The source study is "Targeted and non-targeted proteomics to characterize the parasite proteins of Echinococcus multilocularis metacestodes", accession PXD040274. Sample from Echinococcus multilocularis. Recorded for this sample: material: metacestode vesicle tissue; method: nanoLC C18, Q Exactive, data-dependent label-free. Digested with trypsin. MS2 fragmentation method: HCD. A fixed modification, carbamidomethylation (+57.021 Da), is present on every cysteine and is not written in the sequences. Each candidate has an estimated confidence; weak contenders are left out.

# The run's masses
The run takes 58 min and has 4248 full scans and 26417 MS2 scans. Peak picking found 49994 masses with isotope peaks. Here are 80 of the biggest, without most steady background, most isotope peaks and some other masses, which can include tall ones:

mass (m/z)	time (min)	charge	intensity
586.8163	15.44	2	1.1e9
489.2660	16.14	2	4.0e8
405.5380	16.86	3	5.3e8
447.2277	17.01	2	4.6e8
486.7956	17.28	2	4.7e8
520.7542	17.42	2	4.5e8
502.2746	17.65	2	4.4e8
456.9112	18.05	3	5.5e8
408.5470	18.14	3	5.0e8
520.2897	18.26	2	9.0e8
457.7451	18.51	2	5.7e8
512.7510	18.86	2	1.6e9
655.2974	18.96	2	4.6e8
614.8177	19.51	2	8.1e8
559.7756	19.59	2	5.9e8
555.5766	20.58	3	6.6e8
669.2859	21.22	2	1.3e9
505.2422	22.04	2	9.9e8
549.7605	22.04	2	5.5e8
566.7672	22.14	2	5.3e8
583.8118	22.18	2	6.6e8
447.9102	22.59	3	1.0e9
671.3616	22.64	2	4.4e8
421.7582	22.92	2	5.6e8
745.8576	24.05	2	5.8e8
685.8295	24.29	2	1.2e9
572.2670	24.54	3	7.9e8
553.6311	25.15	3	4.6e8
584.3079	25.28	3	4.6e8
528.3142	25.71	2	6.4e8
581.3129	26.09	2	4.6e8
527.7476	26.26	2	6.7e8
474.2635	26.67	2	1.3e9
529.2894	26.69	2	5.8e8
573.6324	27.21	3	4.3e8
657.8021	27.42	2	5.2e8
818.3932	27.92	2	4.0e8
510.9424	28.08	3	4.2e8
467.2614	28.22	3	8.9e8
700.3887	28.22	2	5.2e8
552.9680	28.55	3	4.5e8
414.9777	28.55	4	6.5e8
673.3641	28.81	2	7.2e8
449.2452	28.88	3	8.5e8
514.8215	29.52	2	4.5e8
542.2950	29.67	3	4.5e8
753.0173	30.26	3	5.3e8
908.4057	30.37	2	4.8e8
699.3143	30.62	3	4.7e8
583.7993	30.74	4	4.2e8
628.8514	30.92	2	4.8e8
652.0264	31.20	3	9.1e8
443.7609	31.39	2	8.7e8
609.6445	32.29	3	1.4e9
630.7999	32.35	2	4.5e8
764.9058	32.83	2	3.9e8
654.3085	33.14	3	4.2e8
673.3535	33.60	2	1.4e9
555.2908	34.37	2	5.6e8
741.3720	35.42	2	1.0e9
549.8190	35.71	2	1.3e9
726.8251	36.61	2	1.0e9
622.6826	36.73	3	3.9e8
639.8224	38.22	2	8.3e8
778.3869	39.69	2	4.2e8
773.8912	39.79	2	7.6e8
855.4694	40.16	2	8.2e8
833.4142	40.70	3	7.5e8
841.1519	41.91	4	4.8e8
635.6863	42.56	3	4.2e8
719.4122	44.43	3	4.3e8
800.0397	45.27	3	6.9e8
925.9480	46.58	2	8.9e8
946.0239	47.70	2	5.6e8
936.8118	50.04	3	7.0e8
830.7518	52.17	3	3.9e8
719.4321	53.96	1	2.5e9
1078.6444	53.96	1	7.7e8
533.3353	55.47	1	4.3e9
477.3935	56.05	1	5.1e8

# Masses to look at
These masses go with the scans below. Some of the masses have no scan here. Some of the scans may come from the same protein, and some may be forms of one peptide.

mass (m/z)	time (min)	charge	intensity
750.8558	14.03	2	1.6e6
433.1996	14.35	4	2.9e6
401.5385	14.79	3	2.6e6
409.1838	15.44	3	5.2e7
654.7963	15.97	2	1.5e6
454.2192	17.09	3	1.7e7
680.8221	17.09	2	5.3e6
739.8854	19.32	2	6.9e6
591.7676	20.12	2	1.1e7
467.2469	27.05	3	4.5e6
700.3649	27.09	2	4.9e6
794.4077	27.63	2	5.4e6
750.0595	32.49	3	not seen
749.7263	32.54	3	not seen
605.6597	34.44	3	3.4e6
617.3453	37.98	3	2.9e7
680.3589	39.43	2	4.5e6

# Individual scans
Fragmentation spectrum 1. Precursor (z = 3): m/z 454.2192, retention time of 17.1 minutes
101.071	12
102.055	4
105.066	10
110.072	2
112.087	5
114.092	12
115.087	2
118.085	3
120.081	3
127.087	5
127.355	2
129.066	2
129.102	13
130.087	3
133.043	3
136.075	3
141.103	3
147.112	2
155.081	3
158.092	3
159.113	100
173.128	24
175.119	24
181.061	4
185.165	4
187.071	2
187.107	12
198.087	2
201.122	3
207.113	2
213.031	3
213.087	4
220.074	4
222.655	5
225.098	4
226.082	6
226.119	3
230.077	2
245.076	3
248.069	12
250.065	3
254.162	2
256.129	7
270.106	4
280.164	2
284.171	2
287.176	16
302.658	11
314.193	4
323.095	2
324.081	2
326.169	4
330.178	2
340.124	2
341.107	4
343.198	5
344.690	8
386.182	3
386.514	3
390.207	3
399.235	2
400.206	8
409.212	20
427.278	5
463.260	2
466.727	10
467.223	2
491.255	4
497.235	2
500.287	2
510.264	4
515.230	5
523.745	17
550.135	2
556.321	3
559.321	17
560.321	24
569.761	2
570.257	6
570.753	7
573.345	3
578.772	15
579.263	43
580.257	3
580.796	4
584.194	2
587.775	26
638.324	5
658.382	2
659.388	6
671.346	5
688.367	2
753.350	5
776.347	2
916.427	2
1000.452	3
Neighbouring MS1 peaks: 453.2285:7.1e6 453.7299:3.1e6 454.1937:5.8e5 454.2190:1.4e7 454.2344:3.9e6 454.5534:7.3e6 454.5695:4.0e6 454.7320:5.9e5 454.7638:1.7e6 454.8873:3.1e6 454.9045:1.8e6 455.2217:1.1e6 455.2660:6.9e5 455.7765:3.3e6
Peaks accounted for: 175.119: y1; 222.655: y3 2+; 573.345: y4; 287.176: y4 2+; 688.367: y5; 344.690: y5 2+; 409.212: y6 2+; 466.727: y7 2+; 523.745: y8 2+; 587.775: y9 2+; 187.107: b2; 158.092: y1-NH3; 314.193: y2-NH3; 427.278: y3-NH3; 556.321: y4-NH3; 671.346: y5-NH3; 400.206: y6-H2O 2+; 515.230: y8-NH3 2+; 578.772: y9-H2O 2+; 579.263: y9-NH3 2+; 159.113: a2; 230.077: int(ND); 245.076: int(DE); 399.235: int(ELR); 101.071: Imm-Q; 102.055: Imm-E; 112.087: Imm-R-NH3
Candidate: SVQNDEDELRR [confident, 99%]
Protein: Methionine--tRNA ligase, cytoplasmic (EmuJ_000972000, A0A068YB62)

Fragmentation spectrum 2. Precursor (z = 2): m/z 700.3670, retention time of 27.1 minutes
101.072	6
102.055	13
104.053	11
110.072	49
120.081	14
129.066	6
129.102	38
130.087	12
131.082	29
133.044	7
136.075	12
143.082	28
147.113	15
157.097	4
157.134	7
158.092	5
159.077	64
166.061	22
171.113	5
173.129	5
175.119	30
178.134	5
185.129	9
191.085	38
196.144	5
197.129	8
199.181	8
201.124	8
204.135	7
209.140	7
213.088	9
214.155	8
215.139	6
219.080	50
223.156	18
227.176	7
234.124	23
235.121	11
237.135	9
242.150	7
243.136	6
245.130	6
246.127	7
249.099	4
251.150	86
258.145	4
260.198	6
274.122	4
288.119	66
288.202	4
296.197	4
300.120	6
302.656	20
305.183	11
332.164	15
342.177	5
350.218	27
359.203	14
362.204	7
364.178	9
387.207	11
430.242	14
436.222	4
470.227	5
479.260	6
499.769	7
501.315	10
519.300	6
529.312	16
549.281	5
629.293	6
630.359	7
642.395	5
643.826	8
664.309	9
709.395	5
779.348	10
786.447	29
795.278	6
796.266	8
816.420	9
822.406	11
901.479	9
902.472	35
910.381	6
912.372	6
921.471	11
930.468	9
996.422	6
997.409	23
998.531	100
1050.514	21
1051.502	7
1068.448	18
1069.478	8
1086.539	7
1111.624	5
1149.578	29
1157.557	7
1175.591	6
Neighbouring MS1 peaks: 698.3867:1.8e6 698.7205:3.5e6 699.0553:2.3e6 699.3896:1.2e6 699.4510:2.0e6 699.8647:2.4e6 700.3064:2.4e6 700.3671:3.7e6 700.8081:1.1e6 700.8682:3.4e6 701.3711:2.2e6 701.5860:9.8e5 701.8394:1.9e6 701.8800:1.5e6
Peaks accounted for: 147.113: y1; 260.198: y2; 519.300: y4; 822.406: y7; 921.471: y8; 1050.514: y9; 1149.578: y10; 643.826: y11 2+; 251.150: b2; 350.218: b3; 479.260: b4; 129.102: y1-H2O; 130.087: y1-NH3; 223.156: a2; 101.072: Imm-Q; 102.055: Imm-E; 104.053: Imm-M; 110.072: Imm-H
Candidate: LHVEVSTDQMLK [confident, 99%]
Protein: Methionine--tRNA ligase, cytoplasmic (EmuJ_000972000, A0A068YB62)
Looks chimeric with: SMLASMDNNMTGK (2+, m/z 700.30): 204.135: y2; 219.080: b2; 305.183: y3; 332.164: b3; 436.222: y4; 664.309: y6; 910.381: y8; 997.409: y9; 1068.448: y10

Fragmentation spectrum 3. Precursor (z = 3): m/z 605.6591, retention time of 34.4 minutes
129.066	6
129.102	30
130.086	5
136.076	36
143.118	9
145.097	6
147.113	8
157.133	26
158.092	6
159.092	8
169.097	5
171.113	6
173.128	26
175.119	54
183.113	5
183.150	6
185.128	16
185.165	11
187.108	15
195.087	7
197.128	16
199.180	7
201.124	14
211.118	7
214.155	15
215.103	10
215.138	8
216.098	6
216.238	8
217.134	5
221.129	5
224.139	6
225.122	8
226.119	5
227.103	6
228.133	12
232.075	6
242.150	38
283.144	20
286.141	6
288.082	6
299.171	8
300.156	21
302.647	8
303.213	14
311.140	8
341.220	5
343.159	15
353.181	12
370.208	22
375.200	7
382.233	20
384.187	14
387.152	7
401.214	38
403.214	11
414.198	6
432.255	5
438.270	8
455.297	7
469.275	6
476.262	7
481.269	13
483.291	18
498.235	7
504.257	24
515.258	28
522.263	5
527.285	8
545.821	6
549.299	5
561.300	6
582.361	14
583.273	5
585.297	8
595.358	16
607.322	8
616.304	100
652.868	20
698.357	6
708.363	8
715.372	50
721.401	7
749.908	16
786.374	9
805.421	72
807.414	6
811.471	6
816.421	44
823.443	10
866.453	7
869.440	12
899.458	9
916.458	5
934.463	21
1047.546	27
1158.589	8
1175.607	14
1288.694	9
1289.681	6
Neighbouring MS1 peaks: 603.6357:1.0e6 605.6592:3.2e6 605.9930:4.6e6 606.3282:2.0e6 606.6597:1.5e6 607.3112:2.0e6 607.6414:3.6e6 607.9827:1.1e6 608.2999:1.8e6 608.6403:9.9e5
Peaks accounted for: 175.119: y1; 303.213: y2; 432.255: y3; 561.300: y4; 708.363: y5; 805.421: y6; 403.214: y6 2+; 934.463: y7; 1047.546: y8; 1175.607: y9; 1288.694: y10; 185.128: b2; 300.156: b3; 527.285: b5; 158.092: y1-NH3; 916.458: y7-H2O; 1158.589: y9-NH3; 807.414: y13-NH3 2+; 157.133: a2; 286.141: int(ADV); 341.220: int(VQL); 343.159: int(DVQ); 370.208: int(QLQ); 414.198: int(ADVQ); 469.275: int(VQLQ); 483.291: int(QLQL)
Candidate: IADVQLQLEPFEEKR [confident, 99%]
Protein: Calcium uniporter protein (A0A068Y265)

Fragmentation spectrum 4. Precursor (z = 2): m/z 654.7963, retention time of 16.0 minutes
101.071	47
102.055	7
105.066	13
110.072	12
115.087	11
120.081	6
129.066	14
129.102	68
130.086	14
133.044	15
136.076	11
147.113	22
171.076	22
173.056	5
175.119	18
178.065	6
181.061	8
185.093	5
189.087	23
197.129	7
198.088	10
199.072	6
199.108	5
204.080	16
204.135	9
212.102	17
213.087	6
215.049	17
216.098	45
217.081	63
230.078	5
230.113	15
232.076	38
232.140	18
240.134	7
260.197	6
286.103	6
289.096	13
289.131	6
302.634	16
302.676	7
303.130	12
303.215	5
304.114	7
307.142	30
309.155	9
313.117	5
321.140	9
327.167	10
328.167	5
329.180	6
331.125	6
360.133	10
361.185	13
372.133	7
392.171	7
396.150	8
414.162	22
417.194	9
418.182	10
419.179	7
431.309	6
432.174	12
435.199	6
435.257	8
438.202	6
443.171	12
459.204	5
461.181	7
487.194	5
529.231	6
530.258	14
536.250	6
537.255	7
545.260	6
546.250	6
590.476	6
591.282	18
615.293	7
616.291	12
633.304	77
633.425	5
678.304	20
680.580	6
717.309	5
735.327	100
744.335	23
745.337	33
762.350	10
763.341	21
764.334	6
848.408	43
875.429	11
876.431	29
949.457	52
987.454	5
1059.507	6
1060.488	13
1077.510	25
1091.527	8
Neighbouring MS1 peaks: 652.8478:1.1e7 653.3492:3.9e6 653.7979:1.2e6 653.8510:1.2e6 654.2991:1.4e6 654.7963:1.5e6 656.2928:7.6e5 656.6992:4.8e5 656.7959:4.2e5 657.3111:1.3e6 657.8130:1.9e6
Peaks accounted for: 175.119: y1; 232.140: y2; 361.185: y3; 678.304: y6; 735.327: y7; 848.408: y8; 949.457: y9; 1077.510: y10; 232.076: b2; 360.133: b3; 461.181: b4; 717.309: y7-H2O; 1059.507: y10-H2O; 1060.488: y10-NH3; 530.258: y10-H2O 2+; 443.171: b4-H2O; 204.080: a2; 101.071: Imm-Q; 102.055: Imm-E; 133.044: Imm-C(cam)
Candidate: ACQTLGSTEEGR [confident, 99%]
Protein: Probable arginine--tRNA ligase, mitochondrial (EmuJ_000095100, A0A087VY06)
Looks chimeric with: TDSQIEPTQCK (2+, m/z 653.80): 147.113: y1; 217.081: b2; 304.114: b3; 307.142: y2; 432.174: b4; 435.199: y3; 536.250: y4; 545.260: b5; 633.304: y5; 762.350: y6; 875.429: y7

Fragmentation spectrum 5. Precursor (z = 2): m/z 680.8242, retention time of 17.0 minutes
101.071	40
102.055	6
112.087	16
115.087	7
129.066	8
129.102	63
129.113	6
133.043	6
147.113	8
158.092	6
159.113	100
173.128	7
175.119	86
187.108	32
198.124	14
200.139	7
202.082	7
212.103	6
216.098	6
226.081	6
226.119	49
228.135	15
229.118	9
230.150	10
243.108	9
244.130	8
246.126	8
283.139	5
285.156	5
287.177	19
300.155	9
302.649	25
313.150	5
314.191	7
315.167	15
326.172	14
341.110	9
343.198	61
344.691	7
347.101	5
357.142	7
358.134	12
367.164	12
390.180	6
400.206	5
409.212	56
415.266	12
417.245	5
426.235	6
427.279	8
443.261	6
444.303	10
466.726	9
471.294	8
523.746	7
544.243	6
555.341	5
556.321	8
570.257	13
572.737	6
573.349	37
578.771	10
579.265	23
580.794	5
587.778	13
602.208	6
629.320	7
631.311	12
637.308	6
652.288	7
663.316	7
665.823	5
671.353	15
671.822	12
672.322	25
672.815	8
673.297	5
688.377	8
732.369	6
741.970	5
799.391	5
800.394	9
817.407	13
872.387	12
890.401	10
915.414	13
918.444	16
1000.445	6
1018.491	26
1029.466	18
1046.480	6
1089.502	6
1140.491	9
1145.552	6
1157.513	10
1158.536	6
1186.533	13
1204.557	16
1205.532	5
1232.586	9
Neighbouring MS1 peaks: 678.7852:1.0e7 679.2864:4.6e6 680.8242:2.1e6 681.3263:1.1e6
Same neutral mass as scan 1, in a different charge state and at about the same time. Shared peaks include that scan's y1, y4, y5, y5 2+, y6 2+, y7 2+, y8 2+ and y9 2+.
Peaks accounted for: 175.119: y1; 444.303: y3; 573.349: y4; 688.377: y5; 344.691: y5 2+; 817.407: y6; 409.212: y6 2+; 466.726: y7 2+; 1046.480: y8; 523.746: y8 2+; 587.778: y9 2+; 637.308: y10 2+; 187.108: b2; 315.167: b3; 544.243: b5; 1186.533: b10; 158.092: y1-NH3; 314.191: y2-NH3; 427.279: y3-NH3; 555.341: y4-H2O; 556.321: y4-NH3; 671.353: y5-NH3; 800.394: y6-NH3; 400.206: y6-H2O 2+; 915.414: y7-NH3; 1029.466: y8-NH3; 1157.513: y9-NH3; 578.771: y9-H2O 2+; 579.265: y9-NH3 2+; 159.113: a2; 1158.536: a10; 671.822: prec-H2O 2+; 672.322: prec-NH3 2+; 200.139: int(VQ-CO); 228.135: int(VQ); 243.108: int(QN); 358.134: int(QND); 101.071: Imm-Q; 102.055: Imm-E; 112.087: Imm-R-NH3; 129.113: Imm-R
Candidate: SVQNDEDELRR [confident, 99%]
Protein: Methionine--tRNA ligase, cytoplasmic (EmuJ_000972000, A0A068YB62)

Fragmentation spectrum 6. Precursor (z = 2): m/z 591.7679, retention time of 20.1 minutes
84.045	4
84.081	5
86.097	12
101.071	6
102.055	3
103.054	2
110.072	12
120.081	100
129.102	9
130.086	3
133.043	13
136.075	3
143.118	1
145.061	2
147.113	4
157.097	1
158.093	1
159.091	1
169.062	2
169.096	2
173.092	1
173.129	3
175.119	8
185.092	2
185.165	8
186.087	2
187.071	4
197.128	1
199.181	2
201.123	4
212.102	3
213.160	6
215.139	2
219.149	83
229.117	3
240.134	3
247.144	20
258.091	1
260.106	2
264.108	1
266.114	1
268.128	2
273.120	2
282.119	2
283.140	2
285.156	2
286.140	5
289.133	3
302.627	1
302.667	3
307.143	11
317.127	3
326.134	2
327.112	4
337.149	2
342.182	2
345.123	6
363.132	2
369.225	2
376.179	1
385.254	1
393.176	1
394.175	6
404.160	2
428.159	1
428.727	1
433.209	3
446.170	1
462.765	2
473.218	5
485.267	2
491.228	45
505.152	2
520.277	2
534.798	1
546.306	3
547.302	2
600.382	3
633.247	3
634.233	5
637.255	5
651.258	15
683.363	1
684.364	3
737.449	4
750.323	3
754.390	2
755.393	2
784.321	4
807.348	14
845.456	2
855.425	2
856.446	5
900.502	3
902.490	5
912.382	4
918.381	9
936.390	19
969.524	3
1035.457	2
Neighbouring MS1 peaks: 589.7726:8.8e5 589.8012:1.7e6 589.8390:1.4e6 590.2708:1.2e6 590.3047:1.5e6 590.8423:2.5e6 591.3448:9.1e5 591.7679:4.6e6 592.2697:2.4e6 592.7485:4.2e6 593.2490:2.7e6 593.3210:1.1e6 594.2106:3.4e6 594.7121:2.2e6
Peaks accounted for: 147.113: y1; 307.143: y2; 394.175: y3; 491.228: y4; 651.258: y5; 326.134: y5 2+; 750.323: y6; 807.348: y7; 936.390: y8; 1035.457: y9; 247.144: b2; 433.209: b4; 129.102: y1-H2O; 130.086: y1-NH3; 289.133: y2-H2O; 473.218: y4-H2O; 633.247: y5-H2O; 634.233: y5-NH3; 317.127: y5-H2O 2+; 918.381: y8-H2O; 219.149: a2; 157.097: int(GV); 169.062: int(EG-H2O); 185.092: int(PS); 187.071: int(EG); 201.123: int(VE-CO); 229.117: int(VE); 258.091: int(CP); 260.106: int(VC); 268.128: int(VEG-H2O); 286.140: int(VEG); 327.112: int(CPS-H2O); 345.123: int(CPS); 446.170: int(EGVC); 505.152: int(CPSC); 84.045: Imm-E-H2O; 84.081: Imm-K-NH3; 102.055: Imm-E; 120.081: Imm-F; 133.043: Imm-C(cam)
Candidate: FVEGVCPSCK [confident, 99%]
Protein: Methionine--tRNA ligase, cytoplasmic (EmuJ_000972000, A0A068YB62)

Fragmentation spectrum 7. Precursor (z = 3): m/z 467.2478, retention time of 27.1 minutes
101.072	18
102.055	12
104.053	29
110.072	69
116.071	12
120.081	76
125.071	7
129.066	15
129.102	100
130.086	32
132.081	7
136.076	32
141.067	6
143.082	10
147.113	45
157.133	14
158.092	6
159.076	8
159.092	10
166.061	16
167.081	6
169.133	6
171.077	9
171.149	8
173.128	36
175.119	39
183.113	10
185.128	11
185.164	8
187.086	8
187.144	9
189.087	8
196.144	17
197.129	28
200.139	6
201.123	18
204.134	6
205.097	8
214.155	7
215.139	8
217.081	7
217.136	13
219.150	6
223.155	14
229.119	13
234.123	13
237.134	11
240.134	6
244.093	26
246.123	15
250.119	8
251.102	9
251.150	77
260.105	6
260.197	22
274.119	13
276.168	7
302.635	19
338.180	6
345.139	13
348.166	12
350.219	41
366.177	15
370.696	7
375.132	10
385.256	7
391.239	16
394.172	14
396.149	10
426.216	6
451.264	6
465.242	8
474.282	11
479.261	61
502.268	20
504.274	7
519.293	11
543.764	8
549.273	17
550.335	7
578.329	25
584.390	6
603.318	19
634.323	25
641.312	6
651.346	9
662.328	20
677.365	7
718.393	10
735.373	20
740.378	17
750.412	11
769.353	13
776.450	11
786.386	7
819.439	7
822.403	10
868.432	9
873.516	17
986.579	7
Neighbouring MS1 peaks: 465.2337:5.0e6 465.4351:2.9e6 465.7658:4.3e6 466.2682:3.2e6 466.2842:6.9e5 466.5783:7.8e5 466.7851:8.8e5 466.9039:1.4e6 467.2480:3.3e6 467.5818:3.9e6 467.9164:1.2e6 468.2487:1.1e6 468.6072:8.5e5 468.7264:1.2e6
Same neutral mass as scan 2, in a different charge state and at about the same time. Shared peaks include scan 2's b2, b3, b4, y1, y2, y4 and y7.
Peaks accounted for: 147.113: y1; 260.197: y2; 391.239: y3; 519.293: y4; 634.323: y5; 735.373: y6; 822.403: y7; 251.150: b2; 350.219: b3; 479.261: b4; 240.134: b4 2+; 578.329: b5; 129.102: y1-H2O; 130.086: y1-NH3; 502.268: y4-NH3; 223.155: a2; 451.264: a4; 550.335: a5; 345.139: int(TDQ); 348.166: int(HVE-H2O); 366.177: int(HVE); 375.132: int(DQM); 465.242: int(HVEV); 101.072: Imm-Q; 102.055: Imm-E; 104.053: Imm-M; 110.072: Imm-H
Candidate: LHVEVSTDQMLK [confident, 99%]
Protein: Methionine--tRNA ligase, cytoplasmic (EmuJ_000972000, A0A068YB62)

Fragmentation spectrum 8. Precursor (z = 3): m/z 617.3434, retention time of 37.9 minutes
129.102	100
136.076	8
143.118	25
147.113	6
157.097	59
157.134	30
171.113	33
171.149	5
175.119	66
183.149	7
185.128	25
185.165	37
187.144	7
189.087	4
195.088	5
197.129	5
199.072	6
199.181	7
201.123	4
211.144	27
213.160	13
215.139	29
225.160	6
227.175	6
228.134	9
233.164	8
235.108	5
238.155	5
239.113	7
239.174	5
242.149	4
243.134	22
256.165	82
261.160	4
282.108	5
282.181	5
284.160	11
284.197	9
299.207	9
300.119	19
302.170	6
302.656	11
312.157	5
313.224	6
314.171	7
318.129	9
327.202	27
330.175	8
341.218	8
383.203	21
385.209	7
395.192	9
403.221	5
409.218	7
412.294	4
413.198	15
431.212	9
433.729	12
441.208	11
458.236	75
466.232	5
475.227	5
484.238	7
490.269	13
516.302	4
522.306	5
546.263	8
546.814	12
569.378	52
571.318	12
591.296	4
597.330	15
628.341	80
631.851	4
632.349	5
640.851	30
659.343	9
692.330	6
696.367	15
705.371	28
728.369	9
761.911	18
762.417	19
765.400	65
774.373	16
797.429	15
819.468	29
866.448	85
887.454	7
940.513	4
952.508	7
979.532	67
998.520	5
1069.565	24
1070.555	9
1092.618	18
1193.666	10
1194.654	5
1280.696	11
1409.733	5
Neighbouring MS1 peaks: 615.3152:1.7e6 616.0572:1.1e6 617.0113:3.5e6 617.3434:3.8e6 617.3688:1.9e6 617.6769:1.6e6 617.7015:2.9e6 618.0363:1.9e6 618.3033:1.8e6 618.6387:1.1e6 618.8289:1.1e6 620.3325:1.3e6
Peaks accounted for: no assignments
Candidate: no reliable match

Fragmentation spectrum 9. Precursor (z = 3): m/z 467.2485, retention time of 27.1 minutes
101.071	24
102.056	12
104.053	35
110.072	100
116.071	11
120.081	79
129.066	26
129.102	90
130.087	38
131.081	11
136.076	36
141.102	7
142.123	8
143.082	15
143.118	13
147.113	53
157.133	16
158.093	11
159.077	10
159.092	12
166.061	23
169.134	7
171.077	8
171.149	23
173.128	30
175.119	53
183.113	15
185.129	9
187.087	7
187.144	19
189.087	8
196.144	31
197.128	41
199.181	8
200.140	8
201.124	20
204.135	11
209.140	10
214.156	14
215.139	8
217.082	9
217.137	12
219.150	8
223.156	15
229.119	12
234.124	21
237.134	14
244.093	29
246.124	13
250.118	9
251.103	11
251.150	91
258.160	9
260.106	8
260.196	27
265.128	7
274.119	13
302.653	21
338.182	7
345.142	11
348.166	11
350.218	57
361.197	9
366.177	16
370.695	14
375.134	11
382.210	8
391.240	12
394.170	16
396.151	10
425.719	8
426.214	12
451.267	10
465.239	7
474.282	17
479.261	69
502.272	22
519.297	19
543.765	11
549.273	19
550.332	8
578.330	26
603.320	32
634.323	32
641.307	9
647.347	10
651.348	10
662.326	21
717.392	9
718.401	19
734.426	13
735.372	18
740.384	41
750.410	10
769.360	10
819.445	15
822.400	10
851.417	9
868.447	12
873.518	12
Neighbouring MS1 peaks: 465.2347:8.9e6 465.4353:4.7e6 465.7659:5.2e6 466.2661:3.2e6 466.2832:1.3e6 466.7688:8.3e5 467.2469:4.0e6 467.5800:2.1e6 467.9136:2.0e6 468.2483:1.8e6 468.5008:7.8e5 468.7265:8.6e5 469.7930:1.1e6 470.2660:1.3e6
Same precursor as scan 7 and at about the same time. The peaks in common include that scan's b5, y1, y2, y3, y4, y5, y6 and y7.
Peaks accounted for: 147.113: y1; 260.196: y2; 391.240: y3; 519.297: y4; 634.323: y5; 735.372: y6; 822.400: y7; 251.150: b2; 350.218: b3; 479.261: b4; 578.330: b5; 129.102: y1-H2O; 130.087: y1-NH3; 502.272: y4-NH3; 647.347: b6-H2O; 223.156: a2; 451.267: a4; 550.332: a5; 345.142: int(TDQ); 348.166: int(HVE-H2O); 366.177: int(HVE); 375.134: int(DQM); 101.071: Imm-Q; 102.056: Imm-E; 104.053: Imm-M; 110.072: Imm-H
Candidate: LHVEVSTDQMLK [confident, 99%]
Protein: Methionine--tRNA ligase, cytoplasmic (EmuJ_000972000, A0A068YB62)

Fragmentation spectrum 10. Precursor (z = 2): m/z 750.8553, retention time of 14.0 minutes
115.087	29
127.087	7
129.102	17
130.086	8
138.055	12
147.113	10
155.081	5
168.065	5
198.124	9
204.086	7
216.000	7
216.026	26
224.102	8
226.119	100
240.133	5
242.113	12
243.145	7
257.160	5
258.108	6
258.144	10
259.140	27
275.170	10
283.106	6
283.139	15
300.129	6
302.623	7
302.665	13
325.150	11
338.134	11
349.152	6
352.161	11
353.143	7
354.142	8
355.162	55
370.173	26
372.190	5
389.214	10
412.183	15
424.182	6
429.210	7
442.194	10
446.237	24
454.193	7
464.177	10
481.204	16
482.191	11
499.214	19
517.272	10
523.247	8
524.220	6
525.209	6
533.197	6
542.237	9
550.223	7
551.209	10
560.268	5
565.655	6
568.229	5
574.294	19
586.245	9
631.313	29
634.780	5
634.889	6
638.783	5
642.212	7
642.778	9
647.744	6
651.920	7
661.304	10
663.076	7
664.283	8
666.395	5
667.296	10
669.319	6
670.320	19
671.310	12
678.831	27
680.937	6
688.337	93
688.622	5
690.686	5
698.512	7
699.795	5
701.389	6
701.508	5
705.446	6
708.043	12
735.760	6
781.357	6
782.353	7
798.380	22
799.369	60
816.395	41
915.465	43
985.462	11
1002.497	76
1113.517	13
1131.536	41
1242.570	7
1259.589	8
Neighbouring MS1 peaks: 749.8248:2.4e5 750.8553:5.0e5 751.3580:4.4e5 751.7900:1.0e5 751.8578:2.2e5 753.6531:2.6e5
Peaks accounted for: 147.113: y1; 275.170: y2; 389.214: y3; 446.237: y4; 517.272: y5; 574.294: y6; 631.313: y7; 688.337: y8; 816.395: y9; 915.465: y10; 1002.497: y11; 1131.536: y12; 1259.589: y13; 678.831: y14 2+; 242.113: b3; 370.173: b4; 499.214: b5; 586.245: b6; 129.102: y1-H2O; 130.086: y1-NH3; 257.160: y2-H2O; 258.144: y2-NH3; 372.190: y3-NH3; 429.210: y4-NH3; 671.310: y8-NH3; 799.369: y9-NH3; 985.462: y11-NH3; 1113.517: y12-H2O; 1242.570: y13-NH3; 670.320: y14-NH3 2+; 224.102: b3-H2O; 352.161: b4-H2O; 353.143: b4-NH3; 481.204: b5-H2O; 482.191: b5-NH3; 568.229: b6-H2O; 667.296: b7-H2O; 127.087: int(GP-CO); 155.081: int(GP); 198.124: int(PQ-CO); 226.119: int(PQ); 258.108: int(QE); 283.139: int(GPQ); 300.129: int(GNQ); 355.162: int(PQE); 412.183: int(GPQE); 442.194: int(PQES); 669.319: int(PQESVQ)
Candidate: SGPQESVQGGGAGNQK [confident, 99%]
Protein: Protein YIPF (A0A068Y276)

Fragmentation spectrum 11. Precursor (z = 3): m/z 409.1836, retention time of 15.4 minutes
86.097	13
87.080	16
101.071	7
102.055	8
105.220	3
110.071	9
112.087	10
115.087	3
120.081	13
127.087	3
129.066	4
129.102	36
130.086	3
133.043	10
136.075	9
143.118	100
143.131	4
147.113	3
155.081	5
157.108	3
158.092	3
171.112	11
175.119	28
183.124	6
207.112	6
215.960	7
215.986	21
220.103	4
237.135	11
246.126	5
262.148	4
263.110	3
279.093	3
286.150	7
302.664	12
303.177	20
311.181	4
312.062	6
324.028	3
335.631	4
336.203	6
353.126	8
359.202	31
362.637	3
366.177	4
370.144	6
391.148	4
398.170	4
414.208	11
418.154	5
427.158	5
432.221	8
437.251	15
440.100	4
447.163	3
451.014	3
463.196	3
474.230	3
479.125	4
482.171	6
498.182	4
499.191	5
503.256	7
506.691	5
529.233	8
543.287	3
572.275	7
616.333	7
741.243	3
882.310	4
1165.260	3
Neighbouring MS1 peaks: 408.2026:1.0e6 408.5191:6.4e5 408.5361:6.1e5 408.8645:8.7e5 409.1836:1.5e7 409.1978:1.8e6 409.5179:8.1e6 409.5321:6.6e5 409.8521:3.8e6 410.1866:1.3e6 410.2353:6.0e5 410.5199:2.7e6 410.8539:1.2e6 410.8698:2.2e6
Peaks accounted for: no assignments
Candidate: unassigned

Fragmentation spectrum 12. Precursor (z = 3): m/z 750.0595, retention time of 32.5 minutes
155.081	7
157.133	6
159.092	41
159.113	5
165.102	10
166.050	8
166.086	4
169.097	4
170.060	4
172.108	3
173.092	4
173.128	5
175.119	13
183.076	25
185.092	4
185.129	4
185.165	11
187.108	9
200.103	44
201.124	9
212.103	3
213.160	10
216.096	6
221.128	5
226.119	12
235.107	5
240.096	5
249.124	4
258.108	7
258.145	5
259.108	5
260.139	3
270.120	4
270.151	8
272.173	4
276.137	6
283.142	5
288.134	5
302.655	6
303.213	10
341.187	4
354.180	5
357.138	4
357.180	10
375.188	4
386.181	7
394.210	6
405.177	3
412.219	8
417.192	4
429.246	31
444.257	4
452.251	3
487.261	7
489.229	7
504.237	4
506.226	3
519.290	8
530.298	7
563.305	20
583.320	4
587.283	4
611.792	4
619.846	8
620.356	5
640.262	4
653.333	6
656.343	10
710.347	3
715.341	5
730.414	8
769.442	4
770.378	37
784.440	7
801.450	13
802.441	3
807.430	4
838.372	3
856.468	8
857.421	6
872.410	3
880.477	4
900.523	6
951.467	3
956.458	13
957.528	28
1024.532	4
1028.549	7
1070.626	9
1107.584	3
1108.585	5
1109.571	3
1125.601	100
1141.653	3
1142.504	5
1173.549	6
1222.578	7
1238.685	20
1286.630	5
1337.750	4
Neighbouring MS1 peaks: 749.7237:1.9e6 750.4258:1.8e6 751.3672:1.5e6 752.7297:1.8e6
Peaks accounted for: 175.119: y1; 303.213: y2; 519.290: y4; 656.343: y5; 769.442: y6; 856.468: y7; 957.528: y8; 1028.549: y9; 1125.601: y10; 563.305: y10 2+; 1238.685: y11; 619.846: y11 2+; 1337.750: y12; 880.477: y16 2+; 200.103: b2; 386.181: b3; 1107.584: y10-H2O; 1108.585: y10-NH3; 183.076: b2-NH3; 172.108: a2; 155.081: int(AT-H2O); 169.097: int(PA); 173.092: int(AT); 173.128: int(TV-CO); 185.165: int(VL-CO); 201.124: int(TV); 213.160: int(VL); 221.128: int(TF-CO); 235.107: int(FS); 249.124: int(TF); 258.145: int(EK); 260.139: int(WT-CO); 288.134: int(WT); 357.180: int(PATS); 375.188: int(SSTV); 159.092: Imm-W
Candidate: AQWTFSSTVLPATSIHSEKR at M+2 [confident, 99%]
Protein: Methionine--tRNA ligase, cytoplasmic (EmuJ_000972000, A0A068YB62)

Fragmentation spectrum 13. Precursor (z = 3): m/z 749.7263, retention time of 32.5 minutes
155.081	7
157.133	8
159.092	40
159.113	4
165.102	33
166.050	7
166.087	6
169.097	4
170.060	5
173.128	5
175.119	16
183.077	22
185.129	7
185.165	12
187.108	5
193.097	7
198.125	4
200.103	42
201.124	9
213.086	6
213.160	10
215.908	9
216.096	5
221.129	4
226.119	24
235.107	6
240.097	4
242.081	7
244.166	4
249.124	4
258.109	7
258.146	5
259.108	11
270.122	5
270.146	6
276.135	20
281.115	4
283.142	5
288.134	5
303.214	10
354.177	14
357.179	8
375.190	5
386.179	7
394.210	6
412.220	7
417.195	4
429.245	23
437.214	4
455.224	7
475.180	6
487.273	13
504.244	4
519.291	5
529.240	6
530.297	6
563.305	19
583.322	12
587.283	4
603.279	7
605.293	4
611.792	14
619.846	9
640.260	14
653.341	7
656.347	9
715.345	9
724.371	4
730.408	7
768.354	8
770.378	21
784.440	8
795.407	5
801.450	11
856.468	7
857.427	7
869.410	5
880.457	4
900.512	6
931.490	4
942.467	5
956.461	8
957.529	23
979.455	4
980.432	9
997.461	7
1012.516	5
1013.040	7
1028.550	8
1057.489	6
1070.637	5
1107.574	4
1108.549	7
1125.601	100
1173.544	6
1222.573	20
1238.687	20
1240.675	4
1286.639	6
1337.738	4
Peaks accounted for: 175.119: y1; 303.214: y2; 519.291: y4; 656.347: y5; 856.468: y7; 1028.550: y9; 1125.601: y10; 563.305: y10 2+; 1238.687: y11; 619.846: y11 2+; 200.103: b2; 386.179: b3; 183.077: b2-NH3; 270.146: int(PAT); 357.179: int(PATS); 375.190: int(SSTV); 159.092: Imm-W
Candidate: AQWTFSSTVLPATSIHSEKR at M+1 [confident, 99%]
Protein: Methionine--tRNA ligase, cytoplasmic (EmuJ_000972000, A0A068YB62)

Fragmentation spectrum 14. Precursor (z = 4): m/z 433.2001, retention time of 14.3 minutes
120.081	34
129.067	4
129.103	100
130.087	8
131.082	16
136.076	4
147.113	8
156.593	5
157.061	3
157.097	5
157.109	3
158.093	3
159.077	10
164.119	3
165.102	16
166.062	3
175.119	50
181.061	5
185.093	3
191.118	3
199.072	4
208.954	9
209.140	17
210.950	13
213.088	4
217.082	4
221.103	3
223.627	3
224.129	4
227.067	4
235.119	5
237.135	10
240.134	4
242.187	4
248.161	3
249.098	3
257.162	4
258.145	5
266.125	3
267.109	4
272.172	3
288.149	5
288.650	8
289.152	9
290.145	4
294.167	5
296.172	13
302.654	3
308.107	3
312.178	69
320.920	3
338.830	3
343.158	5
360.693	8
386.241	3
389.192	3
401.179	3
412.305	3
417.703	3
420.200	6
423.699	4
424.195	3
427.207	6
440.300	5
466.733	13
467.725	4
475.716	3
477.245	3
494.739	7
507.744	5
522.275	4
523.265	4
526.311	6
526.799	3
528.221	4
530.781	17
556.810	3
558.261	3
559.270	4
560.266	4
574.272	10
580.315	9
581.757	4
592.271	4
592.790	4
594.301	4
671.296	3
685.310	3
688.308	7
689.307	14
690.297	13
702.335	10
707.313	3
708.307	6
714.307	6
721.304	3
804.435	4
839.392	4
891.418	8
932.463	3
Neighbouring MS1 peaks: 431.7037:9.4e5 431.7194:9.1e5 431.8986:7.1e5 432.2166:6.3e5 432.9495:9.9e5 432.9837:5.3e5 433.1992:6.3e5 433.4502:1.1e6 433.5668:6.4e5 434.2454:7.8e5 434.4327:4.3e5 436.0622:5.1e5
Peaks accounted for: no assignments
Candidate: unidentified

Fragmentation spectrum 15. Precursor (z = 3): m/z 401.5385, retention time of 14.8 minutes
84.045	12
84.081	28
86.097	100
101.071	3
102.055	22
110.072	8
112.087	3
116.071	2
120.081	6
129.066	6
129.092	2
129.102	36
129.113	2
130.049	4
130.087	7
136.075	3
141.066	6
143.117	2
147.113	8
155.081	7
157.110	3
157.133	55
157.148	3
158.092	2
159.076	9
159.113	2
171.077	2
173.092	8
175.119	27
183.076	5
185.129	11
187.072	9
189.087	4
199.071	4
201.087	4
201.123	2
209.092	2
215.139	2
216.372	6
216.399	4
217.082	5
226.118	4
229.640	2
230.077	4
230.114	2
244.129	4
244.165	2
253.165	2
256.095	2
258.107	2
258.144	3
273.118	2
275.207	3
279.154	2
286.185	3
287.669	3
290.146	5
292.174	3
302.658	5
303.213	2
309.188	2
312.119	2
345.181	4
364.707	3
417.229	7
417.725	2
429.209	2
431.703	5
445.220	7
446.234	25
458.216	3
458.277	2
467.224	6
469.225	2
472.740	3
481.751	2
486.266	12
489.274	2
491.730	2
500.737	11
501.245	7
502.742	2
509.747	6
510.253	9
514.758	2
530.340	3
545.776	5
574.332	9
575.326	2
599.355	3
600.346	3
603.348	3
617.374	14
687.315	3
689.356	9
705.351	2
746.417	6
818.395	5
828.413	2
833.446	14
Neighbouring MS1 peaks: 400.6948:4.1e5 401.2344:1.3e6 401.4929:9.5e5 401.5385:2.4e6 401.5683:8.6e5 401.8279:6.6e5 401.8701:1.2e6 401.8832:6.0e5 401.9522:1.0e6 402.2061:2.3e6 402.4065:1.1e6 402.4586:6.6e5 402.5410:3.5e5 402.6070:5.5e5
Peaks accounted for: 175.119: y1; 290.146: y2; 446.234: y4; 574.332: y5; 287.669: y5 2+; 689.356: y6; 345.181: y6 2+; 818.395: y7; 445.220: y8 2+; 509.747: y9 2+; 185.129: b2; 157.110: y1-H2O; 158.092: y1-NH3; 273.118: y2-NH3; 429.209: y4-NH3; 279.154: y5-NH3 2+; 500.737: y9-H2O 2+; 157.133: a2; 173.092: int(EA-CO); 183.076: int(EA-H2O); 201.087: int(EA); 244.129: int(DK); 84.045: Imm-E-H2O; 84.081: Imm-K-NH3; 86.097: Imm-L/I; 102.055: Imm-E; 112.087: Imm-R-NH3; 129.113: Imm-R
Candidate: AIEAEDKGVDR [confident, 99%]
Protein: Calcium uniporter protein (A0A068Y265)
Looks chimeric with: LAGESESNLRK (3+, m/z 401.88): 147.113: y1; 303.213: y2; 530.340: y4; 617.374: y5; 746.417: y6; 833.446: y7

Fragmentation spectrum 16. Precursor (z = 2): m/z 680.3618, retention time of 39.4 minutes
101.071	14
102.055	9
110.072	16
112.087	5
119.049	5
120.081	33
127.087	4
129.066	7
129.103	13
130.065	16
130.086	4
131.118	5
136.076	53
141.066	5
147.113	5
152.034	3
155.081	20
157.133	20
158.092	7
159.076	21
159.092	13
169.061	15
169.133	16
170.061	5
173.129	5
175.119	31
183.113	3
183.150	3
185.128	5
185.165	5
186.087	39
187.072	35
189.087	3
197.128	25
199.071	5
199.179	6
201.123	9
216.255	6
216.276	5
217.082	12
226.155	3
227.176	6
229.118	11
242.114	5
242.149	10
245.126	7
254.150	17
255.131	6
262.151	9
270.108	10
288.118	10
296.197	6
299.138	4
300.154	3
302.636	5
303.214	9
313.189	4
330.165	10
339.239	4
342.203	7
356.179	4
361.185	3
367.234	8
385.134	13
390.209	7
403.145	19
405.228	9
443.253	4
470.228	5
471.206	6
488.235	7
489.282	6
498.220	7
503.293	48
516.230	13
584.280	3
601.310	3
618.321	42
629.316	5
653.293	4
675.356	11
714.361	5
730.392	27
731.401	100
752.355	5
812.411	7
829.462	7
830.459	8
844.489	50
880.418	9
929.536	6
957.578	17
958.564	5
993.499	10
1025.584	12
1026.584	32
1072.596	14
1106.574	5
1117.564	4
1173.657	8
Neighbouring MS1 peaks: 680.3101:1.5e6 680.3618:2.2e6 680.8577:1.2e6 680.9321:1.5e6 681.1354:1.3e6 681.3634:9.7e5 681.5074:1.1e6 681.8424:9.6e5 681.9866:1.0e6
Peaks accounted for: 175.119: y1; 262.151: y2; 390.209: y3; 503.293: y4; 618.321: y5; 731.401: y6; 844.489: y7; 957.578: y8; 1072.596: y9; 1173.657: y10; 187.072: b2; 288.118: b3; 403.145: b4; 516.230: b5; 629.316: b6; 158.092: y1-NH3; 245.126: y2-NH3; 169.061: b2-H2O; 270.108: b3-H2O; 385.134: b4-H2O; 498.220: b5-H2O; 159.076: a2; 488.235: a5; 189.087: int(TD-CO); 199.071: int(TD-H2O); 199.179: int(LL-CO); 201.123: int(DL-CO); 217.082: int(TD); 227.176: int(LL); 229.118: int(DL); 242.149: int(LQ); 330.165: int(TDL); 342.203: int(DLL); 443.253: int(TDLL); 101.071: Imm-Q; 112.087: Imm-R-NH3
Candidate: DATDLLIDLQSR [confident, 99%]
Protein: Methionine--tRNA ligase, cytoplasmic (EmuJ_000972000, A0A068YB62)

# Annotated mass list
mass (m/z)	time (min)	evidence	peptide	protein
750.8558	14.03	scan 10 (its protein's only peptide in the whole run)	SGPQESVQGGGAGNQK	Protein YIPF (A0A068Y276) (rests on one peptide)
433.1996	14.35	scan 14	not assigned	-
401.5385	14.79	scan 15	AIEAEDKGVDR	Calcium uniporter protein (A0A068Y265)
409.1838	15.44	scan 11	not assigned	-
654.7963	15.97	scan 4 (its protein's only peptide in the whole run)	ACQTLGSTEEGR	Probable arginine--tRNA ligase, mitochondrial (A0A087VY06) (rests on one peptide)
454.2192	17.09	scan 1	SVQNDEDELRR	Methionine--tRNA ligase, cytoplasmic (A0A068YB62)
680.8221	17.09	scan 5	SVQNDEDELRR	Methionine--tRNA ligase, cytoplasmic (A0A068YB62)
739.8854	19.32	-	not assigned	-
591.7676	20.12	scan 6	FVEGVCPSCK	Methionine--tRNA ligase, cytoplasmic (A0A068YB62)
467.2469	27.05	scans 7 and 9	LHVEVSTDQMLK	Methionine--tRNA ligase, cytoplasmic (A0A068YB62)
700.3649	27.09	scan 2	LHVEVSTDQMLK	Methionine--tRNA ligase, cytoplasmic (A0A068YB62)
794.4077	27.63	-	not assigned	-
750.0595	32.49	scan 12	AQWTFSSTVLPATSIHSEKR at M+2	Methionine--tRNA ligase, cytoplasmic (A0A068YB62)
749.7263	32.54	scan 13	AQWTFSSTVLPATSIHSEKR at M+1	Methionine--tRNA ligase, cytoplasmic (A0A068YB62)
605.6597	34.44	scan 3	IADVQLQLEPFEEKR	Calcium uniporter protein (A0A068Y265)
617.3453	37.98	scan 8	not assigned	-
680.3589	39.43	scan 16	DATDLLIDLQSR	Methionine--tRNA ligase, cytoplasmic (A0A068YB62)

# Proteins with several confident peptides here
- Scans 1, 2, 5, 6, 7, 9, 12, 13 and 16: 5 peptides of Methionine--tRNA ligase, cytoplasmic (EmuJ_000972000, A0A068YB62). These scans cover residues 94-105, 198-240 and 388-397 of its 819 residues.
- Scans 3 and 15: 2 peptides of Calcium uniporter protein (A0A068Y265). These scans cover residues 78-88 and 171-185 of its 323 residues.